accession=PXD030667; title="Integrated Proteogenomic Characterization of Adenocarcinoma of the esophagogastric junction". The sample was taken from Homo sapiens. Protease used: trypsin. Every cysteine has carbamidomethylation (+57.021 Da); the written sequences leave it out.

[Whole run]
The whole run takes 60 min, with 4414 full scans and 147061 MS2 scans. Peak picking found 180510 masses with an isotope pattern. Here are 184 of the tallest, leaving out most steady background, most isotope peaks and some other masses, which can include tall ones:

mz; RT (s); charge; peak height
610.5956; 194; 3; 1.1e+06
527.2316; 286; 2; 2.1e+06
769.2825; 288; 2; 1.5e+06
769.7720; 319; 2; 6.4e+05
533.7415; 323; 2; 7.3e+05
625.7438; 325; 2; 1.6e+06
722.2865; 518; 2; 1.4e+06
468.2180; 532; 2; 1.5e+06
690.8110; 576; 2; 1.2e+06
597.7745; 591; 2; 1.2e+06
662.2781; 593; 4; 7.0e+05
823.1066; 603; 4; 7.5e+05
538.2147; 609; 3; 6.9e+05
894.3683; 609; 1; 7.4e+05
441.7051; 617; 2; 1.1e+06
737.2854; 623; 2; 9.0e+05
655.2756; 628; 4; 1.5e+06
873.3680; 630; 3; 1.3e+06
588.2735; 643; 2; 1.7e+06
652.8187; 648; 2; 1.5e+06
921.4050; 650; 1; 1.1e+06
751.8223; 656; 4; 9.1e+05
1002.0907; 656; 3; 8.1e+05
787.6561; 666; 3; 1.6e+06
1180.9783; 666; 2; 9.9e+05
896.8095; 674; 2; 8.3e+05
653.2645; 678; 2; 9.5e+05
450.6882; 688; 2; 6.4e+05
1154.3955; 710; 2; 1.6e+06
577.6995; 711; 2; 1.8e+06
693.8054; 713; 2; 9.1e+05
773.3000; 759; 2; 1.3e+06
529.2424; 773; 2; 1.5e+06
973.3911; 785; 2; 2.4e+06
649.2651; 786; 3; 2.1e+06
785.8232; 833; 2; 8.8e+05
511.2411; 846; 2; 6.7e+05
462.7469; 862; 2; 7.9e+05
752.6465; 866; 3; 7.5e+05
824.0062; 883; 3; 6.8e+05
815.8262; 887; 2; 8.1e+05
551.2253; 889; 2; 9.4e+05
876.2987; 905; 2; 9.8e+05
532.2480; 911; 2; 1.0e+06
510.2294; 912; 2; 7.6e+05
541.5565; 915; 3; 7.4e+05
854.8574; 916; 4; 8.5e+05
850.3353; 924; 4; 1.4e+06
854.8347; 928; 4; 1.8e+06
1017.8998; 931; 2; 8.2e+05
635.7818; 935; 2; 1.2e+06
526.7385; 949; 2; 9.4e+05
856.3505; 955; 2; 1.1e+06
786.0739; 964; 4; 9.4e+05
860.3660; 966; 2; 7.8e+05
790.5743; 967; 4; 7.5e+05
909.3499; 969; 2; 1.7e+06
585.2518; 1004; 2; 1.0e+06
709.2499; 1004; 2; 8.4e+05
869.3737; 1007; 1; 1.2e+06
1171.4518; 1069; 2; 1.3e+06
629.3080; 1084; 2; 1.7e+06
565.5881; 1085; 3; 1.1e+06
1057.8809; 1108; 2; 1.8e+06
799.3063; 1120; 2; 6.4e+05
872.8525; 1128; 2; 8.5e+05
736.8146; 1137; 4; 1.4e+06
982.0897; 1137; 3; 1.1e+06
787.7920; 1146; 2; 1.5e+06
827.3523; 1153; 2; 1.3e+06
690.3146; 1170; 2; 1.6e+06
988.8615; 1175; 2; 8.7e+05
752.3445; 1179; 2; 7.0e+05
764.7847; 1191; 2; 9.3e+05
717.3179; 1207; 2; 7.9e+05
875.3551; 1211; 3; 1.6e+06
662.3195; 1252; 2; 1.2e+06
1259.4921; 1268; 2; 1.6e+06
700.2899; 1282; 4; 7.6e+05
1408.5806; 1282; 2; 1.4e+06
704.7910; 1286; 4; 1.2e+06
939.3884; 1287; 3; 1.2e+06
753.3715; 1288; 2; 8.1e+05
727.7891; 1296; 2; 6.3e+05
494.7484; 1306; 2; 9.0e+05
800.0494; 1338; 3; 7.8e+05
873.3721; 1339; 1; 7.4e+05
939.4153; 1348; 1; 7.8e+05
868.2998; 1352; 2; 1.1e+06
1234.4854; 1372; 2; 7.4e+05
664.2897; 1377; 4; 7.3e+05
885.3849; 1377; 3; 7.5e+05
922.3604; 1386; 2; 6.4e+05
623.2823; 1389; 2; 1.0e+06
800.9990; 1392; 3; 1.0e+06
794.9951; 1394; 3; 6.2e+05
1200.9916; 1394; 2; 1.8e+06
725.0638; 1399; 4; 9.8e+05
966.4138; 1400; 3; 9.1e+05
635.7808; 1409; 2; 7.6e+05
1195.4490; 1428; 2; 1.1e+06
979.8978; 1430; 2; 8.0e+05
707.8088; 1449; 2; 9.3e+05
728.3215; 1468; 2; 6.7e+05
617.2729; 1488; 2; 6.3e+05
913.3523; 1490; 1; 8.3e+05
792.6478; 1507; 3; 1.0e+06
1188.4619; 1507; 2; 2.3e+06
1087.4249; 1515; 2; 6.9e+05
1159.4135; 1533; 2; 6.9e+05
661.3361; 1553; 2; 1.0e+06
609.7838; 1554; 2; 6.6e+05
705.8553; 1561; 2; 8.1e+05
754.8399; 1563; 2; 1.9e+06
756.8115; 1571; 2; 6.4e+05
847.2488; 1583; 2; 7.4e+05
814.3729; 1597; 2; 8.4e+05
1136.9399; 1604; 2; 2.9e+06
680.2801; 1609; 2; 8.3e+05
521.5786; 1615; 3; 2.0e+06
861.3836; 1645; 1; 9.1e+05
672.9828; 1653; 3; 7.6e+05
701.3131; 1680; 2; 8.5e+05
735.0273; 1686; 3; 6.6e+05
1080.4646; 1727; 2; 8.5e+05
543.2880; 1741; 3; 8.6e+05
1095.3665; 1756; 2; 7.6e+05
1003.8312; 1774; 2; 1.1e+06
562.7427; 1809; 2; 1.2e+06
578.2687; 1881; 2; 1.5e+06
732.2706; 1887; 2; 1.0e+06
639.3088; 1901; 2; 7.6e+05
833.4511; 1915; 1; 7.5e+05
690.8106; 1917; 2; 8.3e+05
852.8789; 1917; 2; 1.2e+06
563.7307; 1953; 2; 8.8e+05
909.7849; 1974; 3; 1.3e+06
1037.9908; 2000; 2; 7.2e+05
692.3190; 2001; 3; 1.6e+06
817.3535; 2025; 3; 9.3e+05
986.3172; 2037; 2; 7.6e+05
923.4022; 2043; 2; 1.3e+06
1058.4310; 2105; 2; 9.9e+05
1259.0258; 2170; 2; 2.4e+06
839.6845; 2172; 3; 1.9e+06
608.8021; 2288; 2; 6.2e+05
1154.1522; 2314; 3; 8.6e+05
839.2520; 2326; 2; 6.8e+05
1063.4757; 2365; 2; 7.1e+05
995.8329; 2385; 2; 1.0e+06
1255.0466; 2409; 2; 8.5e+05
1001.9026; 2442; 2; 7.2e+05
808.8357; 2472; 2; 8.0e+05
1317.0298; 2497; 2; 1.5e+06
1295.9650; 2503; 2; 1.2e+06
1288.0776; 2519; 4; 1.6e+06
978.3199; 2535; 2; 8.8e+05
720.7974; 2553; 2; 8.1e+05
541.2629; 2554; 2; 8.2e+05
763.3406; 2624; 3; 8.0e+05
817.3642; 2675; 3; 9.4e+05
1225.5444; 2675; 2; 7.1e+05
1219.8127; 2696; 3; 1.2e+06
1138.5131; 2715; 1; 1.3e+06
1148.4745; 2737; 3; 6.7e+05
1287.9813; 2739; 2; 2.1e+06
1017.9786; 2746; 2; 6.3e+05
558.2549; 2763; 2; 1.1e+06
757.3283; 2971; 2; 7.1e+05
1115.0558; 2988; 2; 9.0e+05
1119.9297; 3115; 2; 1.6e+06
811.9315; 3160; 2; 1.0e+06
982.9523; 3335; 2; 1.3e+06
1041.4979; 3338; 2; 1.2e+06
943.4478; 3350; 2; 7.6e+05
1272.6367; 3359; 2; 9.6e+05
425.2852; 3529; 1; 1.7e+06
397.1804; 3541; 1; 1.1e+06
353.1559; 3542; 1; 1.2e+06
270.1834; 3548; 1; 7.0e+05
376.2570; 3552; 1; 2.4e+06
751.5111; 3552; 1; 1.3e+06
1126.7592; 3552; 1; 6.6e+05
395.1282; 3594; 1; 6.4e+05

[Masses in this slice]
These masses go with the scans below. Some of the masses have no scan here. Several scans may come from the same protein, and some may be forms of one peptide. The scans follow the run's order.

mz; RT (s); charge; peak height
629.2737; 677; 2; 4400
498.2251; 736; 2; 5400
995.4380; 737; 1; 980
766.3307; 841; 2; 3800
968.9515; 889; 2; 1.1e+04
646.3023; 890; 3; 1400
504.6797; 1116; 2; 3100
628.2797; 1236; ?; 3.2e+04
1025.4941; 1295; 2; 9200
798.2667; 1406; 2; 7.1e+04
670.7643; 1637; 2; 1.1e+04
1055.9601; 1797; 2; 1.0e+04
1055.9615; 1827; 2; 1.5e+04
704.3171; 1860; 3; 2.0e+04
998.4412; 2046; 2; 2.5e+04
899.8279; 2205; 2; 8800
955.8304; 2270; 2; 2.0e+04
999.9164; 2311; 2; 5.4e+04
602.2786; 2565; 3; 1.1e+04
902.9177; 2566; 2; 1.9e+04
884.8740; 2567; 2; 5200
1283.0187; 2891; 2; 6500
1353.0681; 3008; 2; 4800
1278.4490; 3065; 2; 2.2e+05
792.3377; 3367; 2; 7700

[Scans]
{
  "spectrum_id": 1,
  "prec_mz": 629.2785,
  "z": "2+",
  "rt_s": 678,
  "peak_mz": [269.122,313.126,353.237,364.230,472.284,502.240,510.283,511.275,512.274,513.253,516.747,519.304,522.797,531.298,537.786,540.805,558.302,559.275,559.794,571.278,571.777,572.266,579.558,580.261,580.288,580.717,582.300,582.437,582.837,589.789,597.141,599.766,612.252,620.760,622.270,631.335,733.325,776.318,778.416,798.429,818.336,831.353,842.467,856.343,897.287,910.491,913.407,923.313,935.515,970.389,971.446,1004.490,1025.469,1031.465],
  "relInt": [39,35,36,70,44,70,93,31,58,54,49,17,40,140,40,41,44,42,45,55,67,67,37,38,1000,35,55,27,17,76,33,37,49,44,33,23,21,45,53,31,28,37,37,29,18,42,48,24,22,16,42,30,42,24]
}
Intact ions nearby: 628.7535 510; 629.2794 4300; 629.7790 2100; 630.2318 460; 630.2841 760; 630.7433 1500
Peptide: no peptide assigned

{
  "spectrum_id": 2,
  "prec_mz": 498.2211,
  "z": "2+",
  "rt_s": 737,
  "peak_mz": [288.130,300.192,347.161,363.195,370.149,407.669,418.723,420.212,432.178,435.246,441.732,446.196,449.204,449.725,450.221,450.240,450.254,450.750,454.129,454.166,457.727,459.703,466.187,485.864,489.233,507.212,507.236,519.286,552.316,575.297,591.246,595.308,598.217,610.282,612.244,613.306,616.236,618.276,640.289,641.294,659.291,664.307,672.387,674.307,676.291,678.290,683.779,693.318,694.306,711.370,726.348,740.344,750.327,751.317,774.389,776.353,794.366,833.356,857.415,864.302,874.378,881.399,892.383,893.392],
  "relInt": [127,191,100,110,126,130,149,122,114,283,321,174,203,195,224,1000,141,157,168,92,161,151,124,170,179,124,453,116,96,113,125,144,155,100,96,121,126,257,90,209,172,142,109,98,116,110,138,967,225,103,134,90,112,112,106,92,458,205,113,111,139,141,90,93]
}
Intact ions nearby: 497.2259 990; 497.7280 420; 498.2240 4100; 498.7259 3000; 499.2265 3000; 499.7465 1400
Peptide: NSTWSGESK
Est. probability: 90%
Protein: Nucleolin (NCL, P19338)
Interpreted peaks: 347.16 y6++, 420.21 y4, 489.23 y5-H2O, 507.24 y5, 616.24 b6-NH3, 676.29 y6-NH3, 693.32 y6, 776.35 y7-H2O, 794.37 y7, 881.40 y8

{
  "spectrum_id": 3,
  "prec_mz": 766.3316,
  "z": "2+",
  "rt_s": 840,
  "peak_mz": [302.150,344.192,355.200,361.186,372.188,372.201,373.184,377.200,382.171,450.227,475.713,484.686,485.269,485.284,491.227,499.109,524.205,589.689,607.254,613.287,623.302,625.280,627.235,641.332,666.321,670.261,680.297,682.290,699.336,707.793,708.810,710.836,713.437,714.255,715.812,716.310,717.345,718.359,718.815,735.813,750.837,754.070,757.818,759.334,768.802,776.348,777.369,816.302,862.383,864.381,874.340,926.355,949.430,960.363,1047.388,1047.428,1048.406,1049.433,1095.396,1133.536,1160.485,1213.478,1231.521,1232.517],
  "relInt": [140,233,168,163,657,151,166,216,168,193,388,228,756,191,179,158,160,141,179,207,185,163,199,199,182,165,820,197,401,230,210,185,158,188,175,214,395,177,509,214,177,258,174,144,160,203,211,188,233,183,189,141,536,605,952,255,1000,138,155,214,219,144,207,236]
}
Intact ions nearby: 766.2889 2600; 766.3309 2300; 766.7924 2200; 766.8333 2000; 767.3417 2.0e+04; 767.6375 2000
Peptide: TAQALSSGS[Phospho]GSQETK
Est. probability: 40%
Other candidates: TAQALSSGSGS[Phospho]QETK 35%; TAQALSS[Phospho]GSGSQETK 15%; TAQALSSGSGSQET[Phospho]K 5%
Protein: Serine/threonine-protein kinase OSR1 (OXSR1, O95747)
Interpreted peaks for the leading candidate: 344.19 a4, 372.19 b4, 377.20 y3, 485.27 b5, 524.21 y10++, 607.25 y12-H2O++, 641.33 b7-H2O, 680.30 y13++, 699.34 b8-NH3, 715.81 y14++, 716.31 y14++ iso1, 717.35 p-H3PO4++, 757.82 p-NH3++, 816.30 y7, 862.38 y9-H3PO4, 949.43 y10-H3PO4, 960.36 y9, 1047.39 y10, 1133.54 y12-H3PO4, 1160.49 y11, 1231.52 y12, 1232.52 y12 iso1

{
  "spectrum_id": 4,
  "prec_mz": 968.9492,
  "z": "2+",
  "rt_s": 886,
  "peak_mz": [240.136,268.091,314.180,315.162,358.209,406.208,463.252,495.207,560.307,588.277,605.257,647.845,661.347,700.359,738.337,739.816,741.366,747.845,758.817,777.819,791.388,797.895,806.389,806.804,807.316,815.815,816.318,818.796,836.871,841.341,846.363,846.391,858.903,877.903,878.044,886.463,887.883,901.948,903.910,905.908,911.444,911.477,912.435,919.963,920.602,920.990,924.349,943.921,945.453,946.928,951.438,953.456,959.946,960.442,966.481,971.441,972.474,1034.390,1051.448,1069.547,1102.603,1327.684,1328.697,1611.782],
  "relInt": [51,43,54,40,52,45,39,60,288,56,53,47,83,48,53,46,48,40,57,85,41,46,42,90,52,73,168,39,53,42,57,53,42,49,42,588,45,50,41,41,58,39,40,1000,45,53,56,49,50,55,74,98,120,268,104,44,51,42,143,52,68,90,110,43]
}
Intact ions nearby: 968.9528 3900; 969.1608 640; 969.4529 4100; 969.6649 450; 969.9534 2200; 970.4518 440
Peptide: LNSQS[Phospho]PESKPQTPSQTK
Est. probability: 95%
Protein: Zinc finger MYM-type protein 3 (ZMYM3, Q14202)
Interpreted peaks: 315.16 b3, 358.21 y3-H2O, 463.25 y4, 560.31 y5, 661.35 y6, 738.34 b7-H3PO4, 747.85 y13++, 836.87 b15-NH3++, 846.39 y15-H2O++, 886.46 y8, 903.91 y16-NH3++, 919.96 p-H3PO4++, 953.46 b9-H3PO4, 959.95 p-H2O++, 960.44 p-NH3++, 1051.45 b9, 1327.68 y12, 1328.70 y12 iso1, 1611.78 y15-H3PO4

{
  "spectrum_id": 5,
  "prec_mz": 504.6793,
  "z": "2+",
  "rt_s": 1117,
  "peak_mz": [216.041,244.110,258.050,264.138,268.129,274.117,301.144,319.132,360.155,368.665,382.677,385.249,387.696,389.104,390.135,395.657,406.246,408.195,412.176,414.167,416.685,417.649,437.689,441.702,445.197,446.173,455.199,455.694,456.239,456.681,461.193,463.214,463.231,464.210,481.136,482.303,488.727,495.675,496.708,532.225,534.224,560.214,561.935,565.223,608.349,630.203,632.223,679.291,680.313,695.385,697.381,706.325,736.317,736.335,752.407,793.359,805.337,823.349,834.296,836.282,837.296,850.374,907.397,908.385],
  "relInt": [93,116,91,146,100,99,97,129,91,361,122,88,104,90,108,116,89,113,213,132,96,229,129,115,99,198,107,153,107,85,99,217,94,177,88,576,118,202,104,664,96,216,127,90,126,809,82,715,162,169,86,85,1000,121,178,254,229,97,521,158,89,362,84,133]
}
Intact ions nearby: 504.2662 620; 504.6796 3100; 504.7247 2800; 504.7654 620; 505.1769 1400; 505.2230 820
Peptide: SSGFS[Phospho]CAGR
Est. probability: 99%
Protein: C-C chemokine receptor type 6 (CCR6, P51684)
Interpreted peaks: 368.67 y7-H3PO4++, 412.18 y8-H3PO4++, 417.65 y7++, 445.20 y4-H2O, 455.69 p-H3PO4++, 463.21 y4, 495.68 p-H2O++, 532.23 y5-H3PO4, 630.20 y5, 679.29 y6-H3PO4, 736.32 y7-H3PO4, 823.35 y8-H3PO4, 834.30 y7

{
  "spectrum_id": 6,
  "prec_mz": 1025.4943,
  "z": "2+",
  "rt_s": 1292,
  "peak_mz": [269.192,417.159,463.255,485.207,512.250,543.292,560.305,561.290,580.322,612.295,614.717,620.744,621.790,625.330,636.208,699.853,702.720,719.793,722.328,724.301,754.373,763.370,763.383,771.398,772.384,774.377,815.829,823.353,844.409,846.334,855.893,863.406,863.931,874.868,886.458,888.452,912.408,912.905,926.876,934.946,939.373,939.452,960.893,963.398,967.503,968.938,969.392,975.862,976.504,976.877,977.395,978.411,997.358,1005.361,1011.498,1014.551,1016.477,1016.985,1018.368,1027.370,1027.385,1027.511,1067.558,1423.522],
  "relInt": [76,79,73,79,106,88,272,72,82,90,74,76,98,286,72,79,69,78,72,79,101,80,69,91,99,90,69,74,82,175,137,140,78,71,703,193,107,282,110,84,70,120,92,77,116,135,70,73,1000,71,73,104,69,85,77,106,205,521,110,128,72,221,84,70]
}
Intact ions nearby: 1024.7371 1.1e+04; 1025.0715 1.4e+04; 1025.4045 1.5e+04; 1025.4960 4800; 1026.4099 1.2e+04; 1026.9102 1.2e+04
Relative to scan 4, the neutral mass is about 113.09 Da heavier. The peaks in common include scan 4's y4, y5 and y8.
Peptide: LLNSQS[Phospho]PESKPQTPSQTK
Est. probability: 60%
Other candidates: LLNSQSPES[Phospho]KPQTPSQTK 15%; LLNS[Phospho]QSPESKPQTPSQTK 5%; another sequence or form 20%
Protein: Zinc finger MYM-type protein 3 (ZMYM3, Q14202), if the peptide is right
Interpreted peaks for the leading candidate: 463.26 y4, 560.31 y5, 625.33 b6-H3PO4, 771.40 y7-H2O, 772.38 y7-NH3, 863.41 y16-H3PO4++, 886.46 y8, 912.41 y16++, 968.94 y17++, 976.50 p-H3PO4++, 1014.55 y9, 1016.48 p-H2O++, 1016.99 p-NH3++

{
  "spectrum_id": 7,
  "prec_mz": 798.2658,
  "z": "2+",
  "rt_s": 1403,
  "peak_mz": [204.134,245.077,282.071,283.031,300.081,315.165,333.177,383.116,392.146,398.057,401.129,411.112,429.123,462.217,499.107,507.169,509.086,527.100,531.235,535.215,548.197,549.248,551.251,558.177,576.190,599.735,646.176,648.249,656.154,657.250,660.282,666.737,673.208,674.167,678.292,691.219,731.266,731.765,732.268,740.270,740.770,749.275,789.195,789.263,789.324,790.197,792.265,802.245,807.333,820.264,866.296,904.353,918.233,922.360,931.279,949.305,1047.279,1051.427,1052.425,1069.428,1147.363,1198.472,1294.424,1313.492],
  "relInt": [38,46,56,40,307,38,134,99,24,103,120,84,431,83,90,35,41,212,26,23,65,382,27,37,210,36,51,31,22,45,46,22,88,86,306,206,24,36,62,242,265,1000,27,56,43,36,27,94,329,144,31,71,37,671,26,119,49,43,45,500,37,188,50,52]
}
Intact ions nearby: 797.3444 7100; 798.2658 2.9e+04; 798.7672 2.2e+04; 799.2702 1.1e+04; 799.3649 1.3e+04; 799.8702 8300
Peptide: S[Phospho]DDEFDEESEEGK
Est. probability: 99%
Protein: Serine/threonine-protein kinase OSR1 (OXSR1, O95747)
Interpreted peaks: 204.13 y2, 245.08 int(DE), 283.03 b2, 300.08 b3-H3PO4, 315.17 y3-H2O, 333.18 y3, 392.15 int(DEF), 398.06 b3, 429.12 b4-H3PO4, 462.22 y4, 499.11 a4, 507.17 int(DDEF), 509.09 b4-H2O, 527.10 b4, 531.24 y5-H2O, 535.22 y9++, 549.25 y5, 576.19 b5-H3PO4, 599.74 y10++, 646.18 a5, 648.25 y11-H2O++, 656.15 b5-H2O, 657.25 y11++, 660.28 y6-H2O, 674.17 b5, 678.29 y6, 691.22 b6-H3PO4, 749.28 p-H3PO4++, 789.20 b6, 789.26 p-H2O++, 789.32 y7-H2O, 807.33 y7, 820.26 b7-H3PO4, 904.35 y8-H2O, 918.23 b7, 922.36 y8, 949.31 b8-H3PO4, 1047.28 b8, 1069.43 y9, 1198.47 y10, 1294.42 b11-H3PO4, 1313.49 y11

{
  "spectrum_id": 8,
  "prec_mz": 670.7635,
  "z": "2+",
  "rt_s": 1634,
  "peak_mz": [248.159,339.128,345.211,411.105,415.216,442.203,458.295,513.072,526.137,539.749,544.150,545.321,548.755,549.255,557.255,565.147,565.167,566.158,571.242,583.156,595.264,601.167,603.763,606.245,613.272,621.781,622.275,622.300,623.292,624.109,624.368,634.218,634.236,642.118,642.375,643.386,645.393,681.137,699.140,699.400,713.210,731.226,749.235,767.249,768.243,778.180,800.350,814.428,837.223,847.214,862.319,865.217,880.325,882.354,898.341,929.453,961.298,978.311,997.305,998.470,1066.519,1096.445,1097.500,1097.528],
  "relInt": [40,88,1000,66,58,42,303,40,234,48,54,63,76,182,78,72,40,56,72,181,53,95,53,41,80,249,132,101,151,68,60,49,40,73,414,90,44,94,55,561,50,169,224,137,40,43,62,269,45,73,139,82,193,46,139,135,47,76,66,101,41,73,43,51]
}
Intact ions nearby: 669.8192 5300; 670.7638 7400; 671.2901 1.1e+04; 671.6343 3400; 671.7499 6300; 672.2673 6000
Peptide: EDS[Phospho]DDGPSLPTK
Est. probability: 99%
Protein: Protein RER1 (RER1, O15258)
Interpreted peaks: 248.16 y2, 345.21 y3, 458.30 y4, 544.15 b5-H3PO4, 545.32 y5, 557.26 y11-H3PO4++, 601.17 b6-H3PO4, 606.25 y11++, 621.78 p-H3PO4++, 624.11 b5-H2O, 624.37 y6-H2O, 642.12 b5, 642.38 y6, 681.14 b6-H2O, 699.14 b6, 699.40 y7, 778.18 b7-H2O, 814.43 y8, 865.22 b8-H2O, 898.34 b9-H3PO4, 929.45 y9, 978.31 b9-H2O, 998.47 y10-H3PO4, 1096.45 y10

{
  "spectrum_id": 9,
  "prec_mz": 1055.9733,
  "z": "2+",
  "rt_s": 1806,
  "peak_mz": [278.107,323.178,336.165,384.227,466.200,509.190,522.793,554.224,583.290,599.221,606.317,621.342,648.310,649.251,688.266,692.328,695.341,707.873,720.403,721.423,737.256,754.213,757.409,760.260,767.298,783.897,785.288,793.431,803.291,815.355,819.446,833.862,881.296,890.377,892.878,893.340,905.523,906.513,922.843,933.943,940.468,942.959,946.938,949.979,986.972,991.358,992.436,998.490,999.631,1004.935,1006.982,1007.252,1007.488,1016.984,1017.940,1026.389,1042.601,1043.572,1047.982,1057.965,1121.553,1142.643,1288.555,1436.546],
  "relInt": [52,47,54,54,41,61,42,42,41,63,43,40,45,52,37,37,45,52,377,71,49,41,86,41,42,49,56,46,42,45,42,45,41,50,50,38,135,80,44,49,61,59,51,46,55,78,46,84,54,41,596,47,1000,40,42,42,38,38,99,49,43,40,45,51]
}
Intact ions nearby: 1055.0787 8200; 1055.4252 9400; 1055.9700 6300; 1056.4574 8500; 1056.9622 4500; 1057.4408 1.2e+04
Peptide: [Acetyl]-S[Phospho]EGDSVGESVHGKPSVVYR
Est. probability: 70%
Other candidates: [Acetyl]-SEGDS[Phospho]VGESVHGKPSVVYR 20%
Protein: Protein RER1 (RER1, O15258)
Interpreted peaks for the leading candidate: 599.22 b6-H3PO4, 606.32 y5-NH3, 707.87 y13++, 720.40 y6, 757.41 y14++, 785.29 b8-H3PO4, 905.52 y8, 942.96 y18-NH3++, 1006.98 p-H3PO4++, 1007.49 p-H3PO4++ iso1

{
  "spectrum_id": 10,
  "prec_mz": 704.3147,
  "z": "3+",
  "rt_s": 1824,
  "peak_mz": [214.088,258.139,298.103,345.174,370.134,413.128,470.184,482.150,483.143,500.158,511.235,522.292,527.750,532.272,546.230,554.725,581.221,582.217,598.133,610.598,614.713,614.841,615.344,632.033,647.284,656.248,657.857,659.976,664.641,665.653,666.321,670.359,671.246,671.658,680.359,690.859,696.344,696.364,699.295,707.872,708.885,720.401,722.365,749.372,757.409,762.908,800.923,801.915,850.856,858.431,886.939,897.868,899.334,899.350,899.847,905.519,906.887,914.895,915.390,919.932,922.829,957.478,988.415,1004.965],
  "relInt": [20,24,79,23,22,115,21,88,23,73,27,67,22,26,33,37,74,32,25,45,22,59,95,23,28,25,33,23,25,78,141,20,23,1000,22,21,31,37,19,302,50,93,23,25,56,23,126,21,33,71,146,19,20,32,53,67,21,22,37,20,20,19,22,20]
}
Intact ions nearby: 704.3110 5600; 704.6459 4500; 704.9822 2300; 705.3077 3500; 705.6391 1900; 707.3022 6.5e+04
Peptide: [Acetyl]-S[Phospho]EGDSVGESVHGKPSVVYR
Est. probability: 99%
Protein: Protein RER1 (RER1, O15258)
Interpreted peaks: 298.10 b3-H3PO4, 413.13 b4-H3PO4, 500.16 b5-H3PO4, 554.73 b11-H3PO4++, 598.13 b5, 614.84 y11++, 647.28 b13-H3PO4++, 656.25 b7-H3PO4, 670.36 y12-H2O++, 671.66 p-H3PO4+++, 707.87 y13++, 720.40 y6, 757.41 y14++, 800.92 y15++, 858.43 y16++, 886.94 y17++, 905.52 y8, 919.93 b18-H3PO4++

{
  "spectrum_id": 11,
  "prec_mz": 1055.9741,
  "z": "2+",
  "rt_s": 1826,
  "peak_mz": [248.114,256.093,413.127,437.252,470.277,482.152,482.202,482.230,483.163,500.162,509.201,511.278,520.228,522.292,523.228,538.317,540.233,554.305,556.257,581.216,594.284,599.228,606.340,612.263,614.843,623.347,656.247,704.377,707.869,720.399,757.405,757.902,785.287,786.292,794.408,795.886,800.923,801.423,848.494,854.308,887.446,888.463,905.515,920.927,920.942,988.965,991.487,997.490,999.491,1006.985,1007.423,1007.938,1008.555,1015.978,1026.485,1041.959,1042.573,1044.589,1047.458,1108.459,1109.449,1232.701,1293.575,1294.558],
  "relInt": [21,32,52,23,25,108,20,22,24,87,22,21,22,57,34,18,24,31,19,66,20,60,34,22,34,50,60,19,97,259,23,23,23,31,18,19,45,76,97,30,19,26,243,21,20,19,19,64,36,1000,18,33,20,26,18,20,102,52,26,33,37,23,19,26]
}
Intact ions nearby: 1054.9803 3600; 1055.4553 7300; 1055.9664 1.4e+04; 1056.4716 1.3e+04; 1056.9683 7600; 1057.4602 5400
The same neutral mass as scan 10, in a different charge state and at about the same time. Shared peaks include scan 10's y6, y8, y11++, y13++, y14++ and y15++.
Peptide: [Acetyl]-S[Phospho]EGDSVGESVHGKPSVVYR
Est. probability: 95%
Protein: Protein RER1 (RER1, O15258)
Interpreted peaks: 413.13 b4-H3PO4, 437.25 y3, 500.16 b5-H3PO4, 599.23 b6-H3PO4, 614.84 y11++, 623.35 y5, 656.25 b7-H3PO4, 707.87 y13++, 720.40 y6, 757.41 y14++, 757.90 y14++ iso1, 785.29 b8-H3PO4, 800.92 y15++, 801.42 y15++ iso1, 848.49 y7, 905.52 y8, 1006.99 p-H3PO4++, 1042.57 y9, 1047.46 p-NH3++, 1293.58 b13-H3PO4

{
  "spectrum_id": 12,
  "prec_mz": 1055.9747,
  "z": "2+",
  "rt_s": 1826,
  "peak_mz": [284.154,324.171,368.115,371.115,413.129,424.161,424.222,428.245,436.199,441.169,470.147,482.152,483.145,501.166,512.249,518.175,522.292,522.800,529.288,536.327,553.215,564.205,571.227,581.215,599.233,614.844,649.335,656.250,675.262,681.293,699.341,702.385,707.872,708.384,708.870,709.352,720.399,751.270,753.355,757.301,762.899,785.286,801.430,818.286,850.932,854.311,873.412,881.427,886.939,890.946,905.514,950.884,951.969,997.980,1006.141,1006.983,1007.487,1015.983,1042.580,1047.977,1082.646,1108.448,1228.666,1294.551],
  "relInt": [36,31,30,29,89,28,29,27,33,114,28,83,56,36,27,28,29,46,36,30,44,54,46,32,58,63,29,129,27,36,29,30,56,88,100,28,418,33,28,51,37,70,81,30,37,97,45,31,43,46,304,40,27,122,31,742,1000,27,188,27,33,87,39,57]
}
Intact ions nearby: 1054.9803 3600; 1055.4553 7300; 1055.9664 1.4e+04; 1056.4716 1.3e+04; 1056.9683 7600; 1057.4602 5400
The same precursor as scan 11 and at about the same time. The peaks in common include that scan's y6, y8, y9, y11++ and y13++.
Peptide: [Acetyl]-S[Phospho]EGDSVGESVHGKPSVVYR
Est. probability: 95%
Protein: Protein RER1 (RER1, O15258)
Interpreted peaks: 413.13 b4-H3PO4, 536.33 y4, 599.23 b6-H3PO4, 614.84 y11++, 656.25 b7-H3PO4, 702.39 y6-H2O, 707.87 y13++, 720.40 y6, 785.29 b8-H3PO4, 886.94 y17++, 905.51 y8, 1006.98 p-H3PO4++, 1007.49 p-H3PO4++ iso1, 1042.58 y9, 1108.45 b11-H3PO4, 1228.67 y11

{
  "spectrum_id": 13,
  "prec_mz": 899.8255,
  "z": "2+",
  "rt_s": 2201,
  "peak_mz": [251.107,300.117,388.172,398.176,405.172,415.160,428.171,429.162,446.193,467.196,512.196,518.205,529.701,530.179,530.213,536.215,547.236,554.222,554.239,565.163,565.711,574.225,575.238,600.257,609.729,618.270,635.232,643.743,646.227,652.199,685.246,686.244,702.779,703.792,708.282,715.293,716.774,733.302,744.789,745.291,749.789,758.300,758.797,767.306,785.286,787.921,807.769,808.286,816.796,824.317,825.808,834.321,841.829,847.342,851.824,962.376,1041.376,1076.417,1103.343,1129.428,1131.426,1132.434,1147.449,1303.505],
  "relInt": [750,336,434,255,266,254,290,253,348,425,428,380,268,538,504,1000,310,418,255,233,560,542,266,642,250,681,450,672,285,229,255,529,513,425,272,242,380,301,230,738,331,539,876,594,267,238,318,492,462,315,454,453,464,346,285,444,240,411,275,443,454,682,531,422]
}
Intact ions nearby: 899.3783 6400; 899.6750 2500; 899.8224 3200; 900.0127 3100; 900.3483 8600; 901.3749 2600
Peptide: QTSETADNDNASS[Phospho]FTM
Est. probability: 65%
Other candidates: QTSETADNDNAS[Phospho]SFTM 35%
Protein: C-C chemokine receptor type 6 (CCR6, P51684)
Interpreted peaks for the leading candidate: 251.11 y2, 300.12 b3-NH3, 398.18 y3, 415.16 int(NDNA), 428.17 b4-H2O, 429.16 b4-NH3, 446.19 b4, 467.20 y4-H3PO4, 530.21 b5-NH3, 547.24 b5, 554.22 y5-H3PO4, 565.16 y4, 600.26 b6-H2O, 618.27 b6, 652.20 y5, 715.29 b7-H2O, 733.30 b7, 847.34 b8, 962.38 b9, 1076.42 b10, 1129.43 b11-H2O, 1147.45 b11, 1303.51 b13-H3PO4

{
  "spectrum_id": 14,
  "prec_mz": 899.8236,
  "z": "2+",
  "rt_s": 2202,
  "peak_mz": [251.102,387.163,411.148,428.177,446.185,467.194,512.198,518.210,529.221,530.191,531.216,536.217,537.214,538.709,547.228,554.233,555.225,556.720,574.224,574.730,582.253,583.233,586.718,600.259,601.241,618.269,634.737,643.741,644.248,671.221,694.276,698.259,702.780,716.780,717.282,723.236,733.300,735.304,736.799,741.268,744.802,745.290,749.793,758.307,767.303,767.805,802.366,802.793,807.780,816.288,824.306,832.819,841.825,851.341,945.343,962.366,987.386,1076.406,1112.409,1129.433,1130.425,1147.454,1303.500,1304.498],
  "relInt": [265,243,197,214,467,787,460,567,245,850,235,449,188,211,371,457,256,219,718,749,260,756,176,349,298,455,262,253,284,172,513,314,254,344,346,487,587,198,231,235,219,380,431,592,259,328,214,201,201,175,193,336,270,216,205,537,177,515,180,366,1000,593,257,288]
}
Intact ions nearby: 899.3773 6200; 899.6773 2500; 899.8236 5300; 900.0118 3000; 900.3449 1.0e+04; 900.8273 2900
Peptide: QTSETADNDNASS[Phospho]FTM
Est. probability: 80%
Other candidates: QTSETADNDNAS[Phospho]SFTM 10%; QTSETADNDNASSFT[Phospho]M 5%
Protein: C-C chemokine receptor type 6 (CCR6, P51684)
Interpreted peaks for the leading candidate: 251.10 y2, 428.18 b4-H2O, 446.19 b4, 467.19 y4-H3PO4, 529.22 b5-H2O, 547.23 b5, 554.23 y5-H3PO4, 600.26 b6-H2O, 601.24 b6-NH3, 618.27 b6, 723.24 y6, 733.30 b7, 945.34 b9-NH3, 962.37 b9, 1076.41 b10, 1129.43 b11-H2O, 1130.43 b11-NH3, 1147.45 b11, 1303.50 b13-H3PO4, 1304.50 b13-H3PO4 iso1

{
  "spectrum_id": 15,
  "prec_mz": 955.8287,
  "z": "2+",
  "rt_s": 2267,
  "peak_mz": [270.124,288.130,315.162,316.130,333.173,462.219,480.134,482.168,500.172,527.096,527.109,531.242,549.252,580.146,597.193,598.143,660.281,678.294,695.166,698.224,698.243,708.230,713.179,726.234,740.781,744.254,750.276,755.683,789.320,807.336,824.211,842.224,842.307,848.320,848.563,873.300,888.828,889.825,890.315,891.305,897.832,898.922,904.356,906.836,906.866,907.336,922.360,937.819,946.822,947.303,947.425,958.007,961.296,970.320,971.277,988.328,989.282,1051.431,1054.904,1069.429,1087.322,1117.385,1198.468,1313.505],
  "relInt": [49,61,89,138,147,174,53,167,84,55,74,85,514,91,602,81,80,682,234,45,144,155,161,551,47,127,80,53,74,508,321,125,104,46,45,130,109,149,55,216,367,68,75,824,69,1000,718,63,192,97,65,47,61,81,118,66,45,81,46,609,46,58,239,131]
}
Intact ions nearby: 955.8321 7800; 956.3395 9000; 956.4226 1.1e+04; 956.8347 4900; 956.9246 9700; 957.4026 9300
Relative to scan 7, the neutral mass is about 315.13 Da heavier. Shared peaks include that scan's y4, y5, y6, y7, y8, y9, y10 and y11. Shifted by that mass: scan 7's b3 to 713.18 (b5 here), b4 to 842.22 (b6 here), b5 to 989.28 (b7 here).
Peptide: EWS[Phospho]DDEFDEESEEGK
Est. probability: 99%
Protein: Serine/threonine-protein kinase OSR1 (OXSR1, O95747)
Interpreted peaks: 288.13 a2, 315.16 y3-H2O, 316.13 b2, 333.17 y3, 462.22 y4, 500.17 b4-H3PO4, 531.24 y5-H2O, 549.25 y5, 580.15 b4-H2O, 660.28 y6-H2O, 678.29 y6, 695.17 b5-H2O, 713.18 b5, 744.25 b6-H3PO4, 789.32 y7-H2O, 807.34 y7, 824.21 b6-H2O, 842.22 b6, 842.31 y14-H3PO4++, 891.31 y14++, 904.36 y8-H2O, 906.84 p-H3PO4++, 907.34 p-H3PO4++ iso1, 922.36 y8, 946.82 p-H2O++, 947.30 p-NH3++, 961.30 a7, 971.28 b7-H2O, 989.28 b7, 1051.43 y9-H2O, 1069.43 y9, 1198.47 y10, 1313.51 y11

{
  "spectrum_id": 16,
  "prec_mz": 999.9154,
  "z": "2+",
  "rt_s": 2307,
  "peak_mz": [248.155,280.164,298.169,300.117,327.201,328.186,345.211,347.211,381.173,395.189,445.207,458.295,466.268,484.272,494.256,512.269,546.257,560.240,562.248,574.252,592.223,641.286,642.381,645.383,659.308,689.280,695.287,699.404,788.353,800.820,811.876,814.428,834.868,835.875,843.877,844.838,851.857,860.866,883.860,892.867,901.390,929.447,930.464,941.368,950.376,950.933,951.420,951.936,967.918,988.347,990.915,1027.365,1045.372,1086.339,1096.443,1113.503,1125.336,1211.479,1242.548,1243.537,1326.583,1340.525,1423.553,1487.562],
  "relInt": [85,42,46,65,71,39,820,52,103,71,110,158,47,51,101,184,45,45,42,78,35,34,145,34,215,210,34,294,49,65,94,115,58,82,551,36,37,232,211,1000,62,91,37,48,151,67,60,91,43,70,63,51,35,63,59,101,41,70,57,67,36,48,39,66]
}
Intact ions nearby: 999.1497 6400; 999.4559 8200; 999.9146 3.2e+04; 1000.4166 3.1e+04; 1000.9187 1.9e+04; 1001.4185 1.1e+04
Against scan 8, the neutral mass is about 658.30 Da heavier. Recurring here: that scan's y3, y4, y6, y7, y8, y9 and y10.
Peptide: VDPSLM[Oxidation]EDS[Phospho]DDGPSLPTK
Est. probability: 99%
Protein: Protein RER1 (RER1, O15258)
Interpreted peaks: 300.12 int(DPS), 327.20 y3-H2O, 328.19 y3-NH3, 345.21 y3, 381.17 b4-H2O, 445.21 int(PSLM[Oxidation]), 458.30 y4, 484.27 a5, 494.26 b5-H2O, 512.27 b5, 574.25 int(PSLM[Oxidation]E), 641.29 b6-H2O, 642.38 y6, 659.31 b6, 689.28 int(PSLM[Oxidation]ED), 695.29 y13-H3PO4++, 699.40 y7, 788.35 b7, 800.82 y14++, 814.43 y8, 843.88 y16-H3PO4++, 860.87 y16-CH4SO++, 883.86 y16-H2O++, 892.87 y16++, 901.39 y17-H3PO4++, 929.45 y9, 941.37 y17-H2O++, 950.38 y17++, 950.93 p-H3PO4++, 967.92 p-CH4SO++, 990.92 p-H2O++, 1096.44 y10, 1113.50 y11-H3PO4, 1211.48 y11, 1242.55 y12-H3PO4, 1340.53 y12, 1423.55 y13-CH4SO, 1487.56 y13

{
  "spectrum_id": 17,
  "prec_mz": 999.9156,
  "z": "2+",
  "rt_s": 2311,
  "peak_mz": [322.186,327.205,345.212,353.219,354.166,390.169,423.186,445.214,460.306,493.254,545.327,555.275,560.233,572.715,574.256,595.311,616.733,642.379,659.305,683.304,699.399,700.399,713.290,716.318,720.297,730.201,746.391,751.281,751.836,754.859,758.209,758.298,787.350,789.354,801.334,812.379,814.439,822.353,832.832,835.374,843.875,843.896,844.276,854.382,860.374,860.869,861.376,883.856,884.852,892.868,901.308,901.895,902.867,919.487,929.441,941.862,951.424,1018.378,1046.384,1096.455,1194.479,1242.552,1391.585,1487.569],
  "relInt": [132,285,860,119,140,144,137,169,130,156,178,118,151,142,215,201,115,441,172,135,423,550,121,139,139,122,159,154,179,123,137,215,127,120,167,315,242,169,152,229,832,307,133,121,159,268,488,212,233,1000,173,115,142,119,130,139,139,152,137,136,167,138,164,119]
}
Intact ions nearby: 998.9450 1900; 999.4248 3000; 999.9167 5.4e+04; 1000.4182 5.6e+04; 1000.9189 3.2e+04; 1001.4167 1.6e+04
The same precursor as scan 16 and at about the same time. Recurring here: that scan's b6, y3, y6, y7, y8, y10, y13 and y16++.
Peptide: VDPSLM[Oxidation]EDS[Phospho]DDGPSLPTK
Est. probability: 99%
Protein: Protein RER1 (RER1, O15258)
Interpreted peaks: 327.21 y3-H2O, 345.21 y3, 390.17 int(LM[Oxidation]E), 445.21 int(PSLM[Oxidation]), 545.33 y5, 574.26 int(PSLM[Oxidation]E), 595.31 b6-CH4SO, 642.38 y6, 659.31 b6, 699.40 y7, 751.84 y14-H3PO4++, 814.44 y8, 843.88 y16-H3PO4++, 860.87 y16-CH4SO++, 861.38 y16-CH4SO++ iso1, 883.86 y16-H2O++, 892.87 y16++, 941.86 y17-NH3++, 1096.46 y10, 1242.55 y12-H3PO4, 1487.57 y13

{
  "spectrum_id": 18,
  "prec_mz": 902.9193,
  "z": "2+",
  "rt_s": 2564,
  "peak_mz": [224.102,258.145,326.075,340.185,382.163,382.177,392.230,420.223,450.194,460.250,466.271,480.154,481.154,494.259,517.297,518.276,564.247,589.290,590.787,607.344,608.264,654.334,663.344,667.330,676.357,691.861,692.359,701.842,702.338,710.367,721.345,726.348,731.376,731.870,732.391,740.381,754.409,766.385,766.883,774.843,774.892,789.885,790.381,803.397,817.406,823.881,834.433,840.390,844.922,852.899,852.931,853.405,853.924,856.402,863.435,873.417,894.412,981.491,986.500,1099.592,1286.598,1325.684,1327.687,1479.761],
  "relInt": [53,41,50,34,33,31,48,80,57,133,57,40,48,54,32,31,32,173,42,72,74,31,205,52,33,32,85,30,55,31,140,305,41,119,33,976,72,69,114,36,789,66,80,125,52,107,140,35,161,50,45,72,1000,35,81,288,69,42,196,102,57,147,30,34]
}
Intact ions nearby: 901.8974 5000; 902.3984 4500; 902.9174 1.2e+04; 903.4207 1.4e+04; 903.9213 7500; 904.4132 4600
Peptide: TGS[Phospho]PGPELLFHEGQQK
Est. probability: 99%
Protein: Zinc finger MYM-type protein 3 (ZMYM3, Q14202)
Interpreted peaks: 258.15 y2-NH3, 326.08 b3, 340.19 int(PEL), 382.18 b5-H3PO4, 460.25 y4, 480.15 b5, 494.26 int(PGPEL), 589.29 y5, 607.34 int(PGPELL), 608.26 b7-H3PO4, 654.33 y11-H2O++, 663.34 y11++, 691.86 y12++, 721.35 b8-H3PO4, 726.35 y6, 731.38 y13-H2O++, 731.87 y13-NH3++, 740.38 y13++, 774.89 y14-H3PO4++, 803.40 y15-H3PO4++, 823.88 y14++, 834.43 b9-H3PO4, 853.92 p-H3PO4++, 856.40 y7-NH3, 873.42 y7, 894.41 p-NH3++, 981.49 b10-H3PO4, 986.50 y8, 1099.59 y9, 1325.68 y11, 1479.76 y13

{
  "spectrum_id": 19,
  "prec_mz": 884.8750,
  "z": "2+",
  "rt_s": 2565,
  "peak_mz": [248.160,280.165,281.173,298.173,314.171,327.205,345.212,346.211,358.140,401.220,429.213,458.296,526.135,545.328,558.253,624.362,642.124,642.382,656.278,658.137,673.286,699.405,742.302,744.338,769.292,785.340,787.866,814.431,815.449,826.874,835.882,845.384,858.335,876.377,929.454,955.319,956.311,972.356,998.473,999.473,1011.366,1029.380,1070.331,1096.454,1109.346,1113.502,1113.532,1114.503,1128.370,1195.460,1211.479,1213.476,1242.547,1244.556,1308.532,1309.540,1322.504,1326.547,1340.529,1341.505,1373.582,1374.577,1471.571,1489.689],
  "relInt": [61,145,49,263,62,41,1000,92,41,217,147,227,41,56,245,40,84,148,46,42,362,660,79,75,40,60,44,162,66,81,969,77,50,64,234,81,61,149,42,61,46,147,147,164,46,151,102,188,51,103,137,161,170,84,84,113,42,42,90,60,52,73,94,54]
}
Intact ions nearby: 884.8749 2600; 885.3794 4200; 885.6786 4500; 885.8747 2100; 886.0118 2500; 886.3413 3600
Relative to scan 8, this peptide measures about 428.22 Da heavier. Recurring here: scan 8's y3, y4, y5, y6, y7, y8, y9 and y10. Moved by the same mass: scan 8's b5 to 1070.33 (b9 here).
Peptide: PSLMEDS[Phospho]DDGPSLPTK
Est. probability: 99%
Protein: Protein RER1 (RER1, O15258)
Interpreted peaks: 248.16 y2, 280.17 b3-H2O, 298.17 b3, 327.21 y3-H2O, 345.21 y3, 401.22 a4, 429.21 b4, 458.30 y4, 545.33 y5, 558.25 b5, 624.36 y6-H2O, 642.38 y6, 673.29 b6, 699.41 y7, 742.30 b7-H3PO4, 814.43 y8, 835.88 p-H3PO4++, 929.45 y9, 955.32 b8, 972.36 b9-H3PO4, 998.47 y10-H3PO4, 1029.38 b10-H3PO4, 1070.33 b9, 1096.45 y10, 1109.35 b10-H2O, 1113.50 y11-H3PO4, 1114.50 y11-H3PO4 iso1, 1211.48 y11, 1213.48 b12-H3PO4, 1242.55 y12-H3PO4, 1322.50 y12-H2O, 1326.55 b13-H3PO4, 1340.53 y12, 1373.58 y13-H3PO4, 1374.58 y13-H3PO4 iso1, 1471.57 y13

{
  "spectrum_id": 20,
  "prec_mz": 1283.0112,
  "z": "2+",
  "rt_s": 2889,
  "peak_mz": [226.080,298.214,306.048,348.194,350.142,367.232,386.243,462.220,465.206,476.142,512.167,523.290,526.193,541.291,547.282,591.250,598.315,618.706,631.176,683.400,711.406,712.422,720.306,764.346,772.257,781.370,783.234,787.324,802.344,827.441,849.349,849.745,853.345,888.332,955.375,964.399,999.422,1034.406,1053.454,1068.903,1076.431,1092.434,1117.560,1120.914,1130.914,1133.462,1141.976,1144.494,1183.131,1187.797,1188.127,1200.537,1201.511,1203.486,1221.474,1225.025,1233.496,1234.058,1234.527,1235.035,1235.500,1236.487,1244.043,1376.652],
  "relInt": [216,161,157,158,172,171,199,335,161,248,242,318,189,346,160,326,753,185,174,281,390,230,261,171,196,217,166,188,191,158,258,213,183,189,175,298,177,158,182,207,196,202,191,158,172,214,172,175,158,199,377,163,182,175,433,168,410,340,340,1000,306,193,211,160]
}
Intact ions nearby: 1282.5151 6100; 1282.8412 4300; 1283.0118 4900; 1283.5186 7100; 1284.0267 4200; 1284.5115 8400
Peptide: ALLSSS[Phospho]GLNEYEEENEEEDAEK
Est. probability: 40%
Other candidates: ALLS[Phospho]SSGLNEYEEENEEEDAEK 40%; ALLSS[Phospho]SGLNEYEEENEEEDAEK 15%
Protein: Sodium-dependent glucose transporter 1 (MFSD4B, Q5TF39)
Interpreted peaks for the leading candidate: 298.21 b3, 367.23 b4-H2O, 462.22 y4, 598.32 b7-H3PO4, 711.41 b8-H3PO4, 720.31 y6, 849.35 y7, 955.38 y16-NH3++, 1092.43 y9, 1117.56 b11-H3PO4, 1141.98 y20-H3PO4++, 1221.47 y10

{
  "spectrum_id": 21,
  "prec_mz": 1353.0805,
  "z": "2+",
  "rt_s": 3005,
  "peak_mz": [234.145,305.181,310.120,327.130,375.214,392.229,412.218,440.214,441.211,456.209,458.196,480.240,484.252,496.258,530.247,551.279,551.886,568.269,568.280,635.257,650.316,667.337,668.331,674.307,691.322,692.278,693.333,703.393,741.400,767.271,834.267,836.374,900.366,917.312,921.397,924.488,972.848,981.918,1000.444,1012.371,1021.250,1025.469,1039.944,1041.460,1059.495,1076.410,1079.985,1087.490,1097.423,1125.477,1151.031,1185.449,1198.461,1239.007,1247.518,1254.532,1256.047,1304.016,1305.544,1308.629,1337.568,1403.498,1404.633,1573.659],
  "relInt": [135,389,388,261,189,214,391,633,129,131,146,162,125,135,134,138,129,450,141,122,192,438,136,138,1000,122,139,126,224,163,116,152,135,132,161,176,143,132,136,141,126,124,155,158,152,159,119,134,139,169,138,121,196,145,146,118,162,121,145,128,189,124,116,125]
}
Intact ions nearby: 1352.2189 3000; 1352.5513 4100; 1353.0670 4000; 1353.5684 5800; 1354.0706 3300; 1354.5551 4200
Peptide: QSQIQVFEDGADTTSPET[Phospho]PDSSASK
Est. probability: 75%
Other candidates: QSQIQVFEDGADTTS[Phospho]PETPDSSASK 10%
Protein: Dynactin subunit 1 (DCTN1, Q14203)
Interpreted peaks for the leading candidate: 234.15 y2, 305.18 y3, 327.13 b3-NH3, 440.21 b4-NH3, 568.27 b5-NH3, 635.26 y12-NH3++, 667.34 b6-NH3, 674.31 y7-NH3, 691.32 y7, 1000.44 y10-H3PO4, 1087.49 y11-H3PO4, 1185.45 y11, 1404.63 y14-H3PO4

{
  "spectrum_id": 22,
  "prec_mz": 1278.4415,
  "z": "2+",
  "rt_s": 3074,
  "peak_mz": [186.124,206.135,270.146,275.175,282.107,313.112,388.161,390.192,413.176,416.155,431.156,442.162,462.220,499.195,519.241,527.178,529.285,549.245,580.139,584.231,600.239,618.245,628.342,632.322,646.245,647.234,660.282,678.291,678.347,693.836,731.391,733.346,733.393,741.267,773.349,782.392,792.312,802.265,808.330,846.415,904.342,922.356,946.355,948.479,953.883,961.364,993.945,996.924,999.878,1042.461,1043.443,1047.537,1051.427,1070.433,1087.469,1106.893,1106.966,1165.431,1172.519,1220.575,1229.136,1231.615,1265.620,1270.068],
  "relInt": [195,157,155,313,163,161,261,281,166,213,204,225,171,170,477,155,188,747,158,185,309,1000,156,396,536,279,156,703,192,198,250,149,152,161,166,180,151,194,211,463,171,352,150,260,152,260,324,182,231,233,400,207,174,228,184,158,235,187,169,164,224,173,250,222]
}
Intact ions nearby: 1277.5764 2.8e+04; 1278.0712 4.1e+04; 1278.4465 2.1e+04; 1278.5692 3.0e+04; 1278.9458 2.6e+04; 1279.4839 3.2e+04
Relative to scan 15, the neutral mass is about 645.23 Da heavier. The peaks in common include that scan's y4, y5, y6 and y8. Moved by the same mass: that scan's b2 to 961.36 (b8 here).
Peptide: TEDGGWEWS[Phospho]DDEFDEESEEGK
Est. probability: 90%
Protein: Serine/threonine-protein kinase OSR1 (OXSR1, O95747)
Interpreted peaks: 186.12 y2-H2O, 416.16 int(DGGW), 442.16 b5-H2O, 462.22 y4, 549.25 y5, 618.25 a6, 646.25 b6, 660.28 y6-H2O, 678.29 y6, 904.34 y8-H2O, 922.36 y8, 961.36 b8, 999.88 y16-H3PO4++, 1051.43 y9-H2O

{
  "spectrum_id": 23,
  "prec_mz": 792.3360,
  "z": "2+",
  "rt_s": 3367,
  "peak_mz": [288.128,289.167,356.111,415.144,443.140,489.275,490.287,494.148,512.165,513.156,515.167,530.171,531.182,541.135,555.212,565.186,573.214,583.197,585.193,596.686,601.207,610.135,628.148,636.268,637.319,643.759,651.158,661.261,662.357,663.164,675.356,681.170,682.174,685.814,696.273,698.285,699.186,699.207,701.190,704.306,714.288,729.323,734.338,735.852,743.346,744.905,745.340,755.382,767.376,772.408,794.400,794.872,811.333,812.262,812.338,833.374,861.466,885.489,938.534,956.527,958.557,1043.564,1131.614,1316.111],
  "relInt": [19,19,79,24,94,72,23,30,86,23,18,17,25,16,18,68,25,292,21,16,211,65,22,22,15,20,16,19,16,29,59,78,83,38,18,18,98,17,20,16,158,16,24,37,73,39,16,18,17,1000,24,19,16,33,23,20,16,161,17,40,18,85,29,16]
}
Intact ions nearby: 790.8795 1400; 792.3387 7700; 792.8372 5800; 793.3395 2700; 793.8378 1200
Peptide: [Acetyl]-S[Phospho]EDSSALPWSINR
Est. probability: 75%
Other candidates: [Acetyl]-SEDS[Phospho]SALPWSINR 25%
Protein: Serine/threonine-protein kinase OSR1 (OXSR1, O95747)
Interpreted peaks for the leading candidate: 356.11 b3-H3PO4, 443.14 b4-H3PO4, 489.28 y4, 530.17 b5-H3PO4, 601.21 b6-H3PO4, 610.14 b5-H2O, 628.15 b5, 675.36 y5, 681.17 b6-H2O, 699.19 b6, 714.29 b7-H3PO4, 743.35 p-H3PO4++, 755.38 y6-NH3, 772.41 y6, 812.26 b7, 885.49 y7, 956.53 y8, 1043.56 y9

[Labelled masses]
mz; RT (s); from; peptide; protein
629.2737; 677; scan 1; no label; -
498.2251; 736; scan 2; NSTWSGESK; NCL
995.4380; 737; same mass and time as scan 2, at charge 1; NSTWSGESK; NCL
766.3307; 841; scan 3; TAQALSSGS[Phospho]GSQETK (site uncertain); OXSR1
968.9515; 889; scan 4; LNSQS[Phospho]PESKPQTPSQTK; ZMYM3
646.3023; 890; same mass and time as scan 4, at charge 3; LNSQS[Phospho]PESKPQTPSQTK; ZMYM3
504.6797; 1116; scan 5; SSGFS[Phospho]CAGR; CCR6
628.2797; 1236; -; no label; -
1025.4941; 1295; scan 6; LLNSQS[Phospho]PESKPQTPSQTK (uncertain); ZMYM3, if the peptide is right
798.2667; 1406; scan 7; S[Phospho]DDEFDEESEEGK; OXSR1
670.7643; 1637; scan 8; EDS[Phospho]DDGPSLPTK; RER1
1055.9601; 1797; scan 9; [Acetyl]-S[Phospho]EGDSVGESVHGKPSVVYR (site uncertain); RER1
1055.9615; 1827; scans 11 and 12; [Acetyl]-S[Phospho]EGDSVGESVHGKPSVVYR; RER1
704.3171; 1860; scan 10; [Acetyl]-S[Phospho]EGDSVGESVHGKPSVVYR; RER1
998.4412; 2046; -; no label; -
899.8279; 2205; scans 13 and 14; QTSETADNDNASS[Phospho]FTM (site uncertain); CCR6
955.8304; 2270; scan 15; EWS[Phospho]DDEFDEESEEGK; OXSR1
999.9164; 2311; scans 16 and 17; VDPSLM[Oxidation]EDS[Phospho]DDGPSLPTK; RER1
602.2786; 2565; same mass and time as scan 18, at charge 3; TGS[Phospho]PGPELLFHEGQQK; ZMYM3
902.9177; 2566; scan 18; TGS[Phospho]PGPELLFHEGQQK; ZMYM3
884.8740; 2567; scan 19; PSLMEDS[Phospho]DDGPSLPTK; RER1
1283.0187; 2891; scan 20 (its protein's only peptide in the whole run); ALLSSS[Phospho]GLNEYEEENEEEDAEK (site uncertain); MFSD4B (rests on one peptide)
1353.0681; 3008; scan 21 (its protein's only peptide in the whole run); QSQIQVFEDGADTTSPET[Phospho]PDSSASK (site uncertain); DCTN1 (rests on one peptide)
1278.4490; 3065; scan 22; TEDGGWEWS[Phospho]DDEFDEESEEGK; OXSR1
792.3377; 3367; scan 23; [Acetyl]-S[Phospho]EDSSALPWSINR (site uncertain); OXSR1

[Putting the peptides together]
- Scans 3, 7, 15, 22 and 23: 5 peptides of Serine/threonine-protein kinase OSR1 (OXSR1, O95747). These scans cover residues 2-14, 331-351 and 417-431 of its 527 residues.
- Scans 4 and 18: 2 peptides of Zinc finger MYM-type protein 3 (ZMYM3, Q14202). These scans cover residues 462-477 and 770-786 of its 1370 residues. Scan 6 may belong here too.
- Scans 5, 13 and 14: 2 peptides of C-C chemokine receptor type 6 (CCR6, P51684). These scans cover residues 343-351 and 359-374 of its 374 residues.
- Scans 8, 9, 10, 11, 12, 16, 17 and 19: 4 peptides of Protein RER1 (RER1, O15258). These scans cover residues 2-20 and 87-104 of its 196 residues.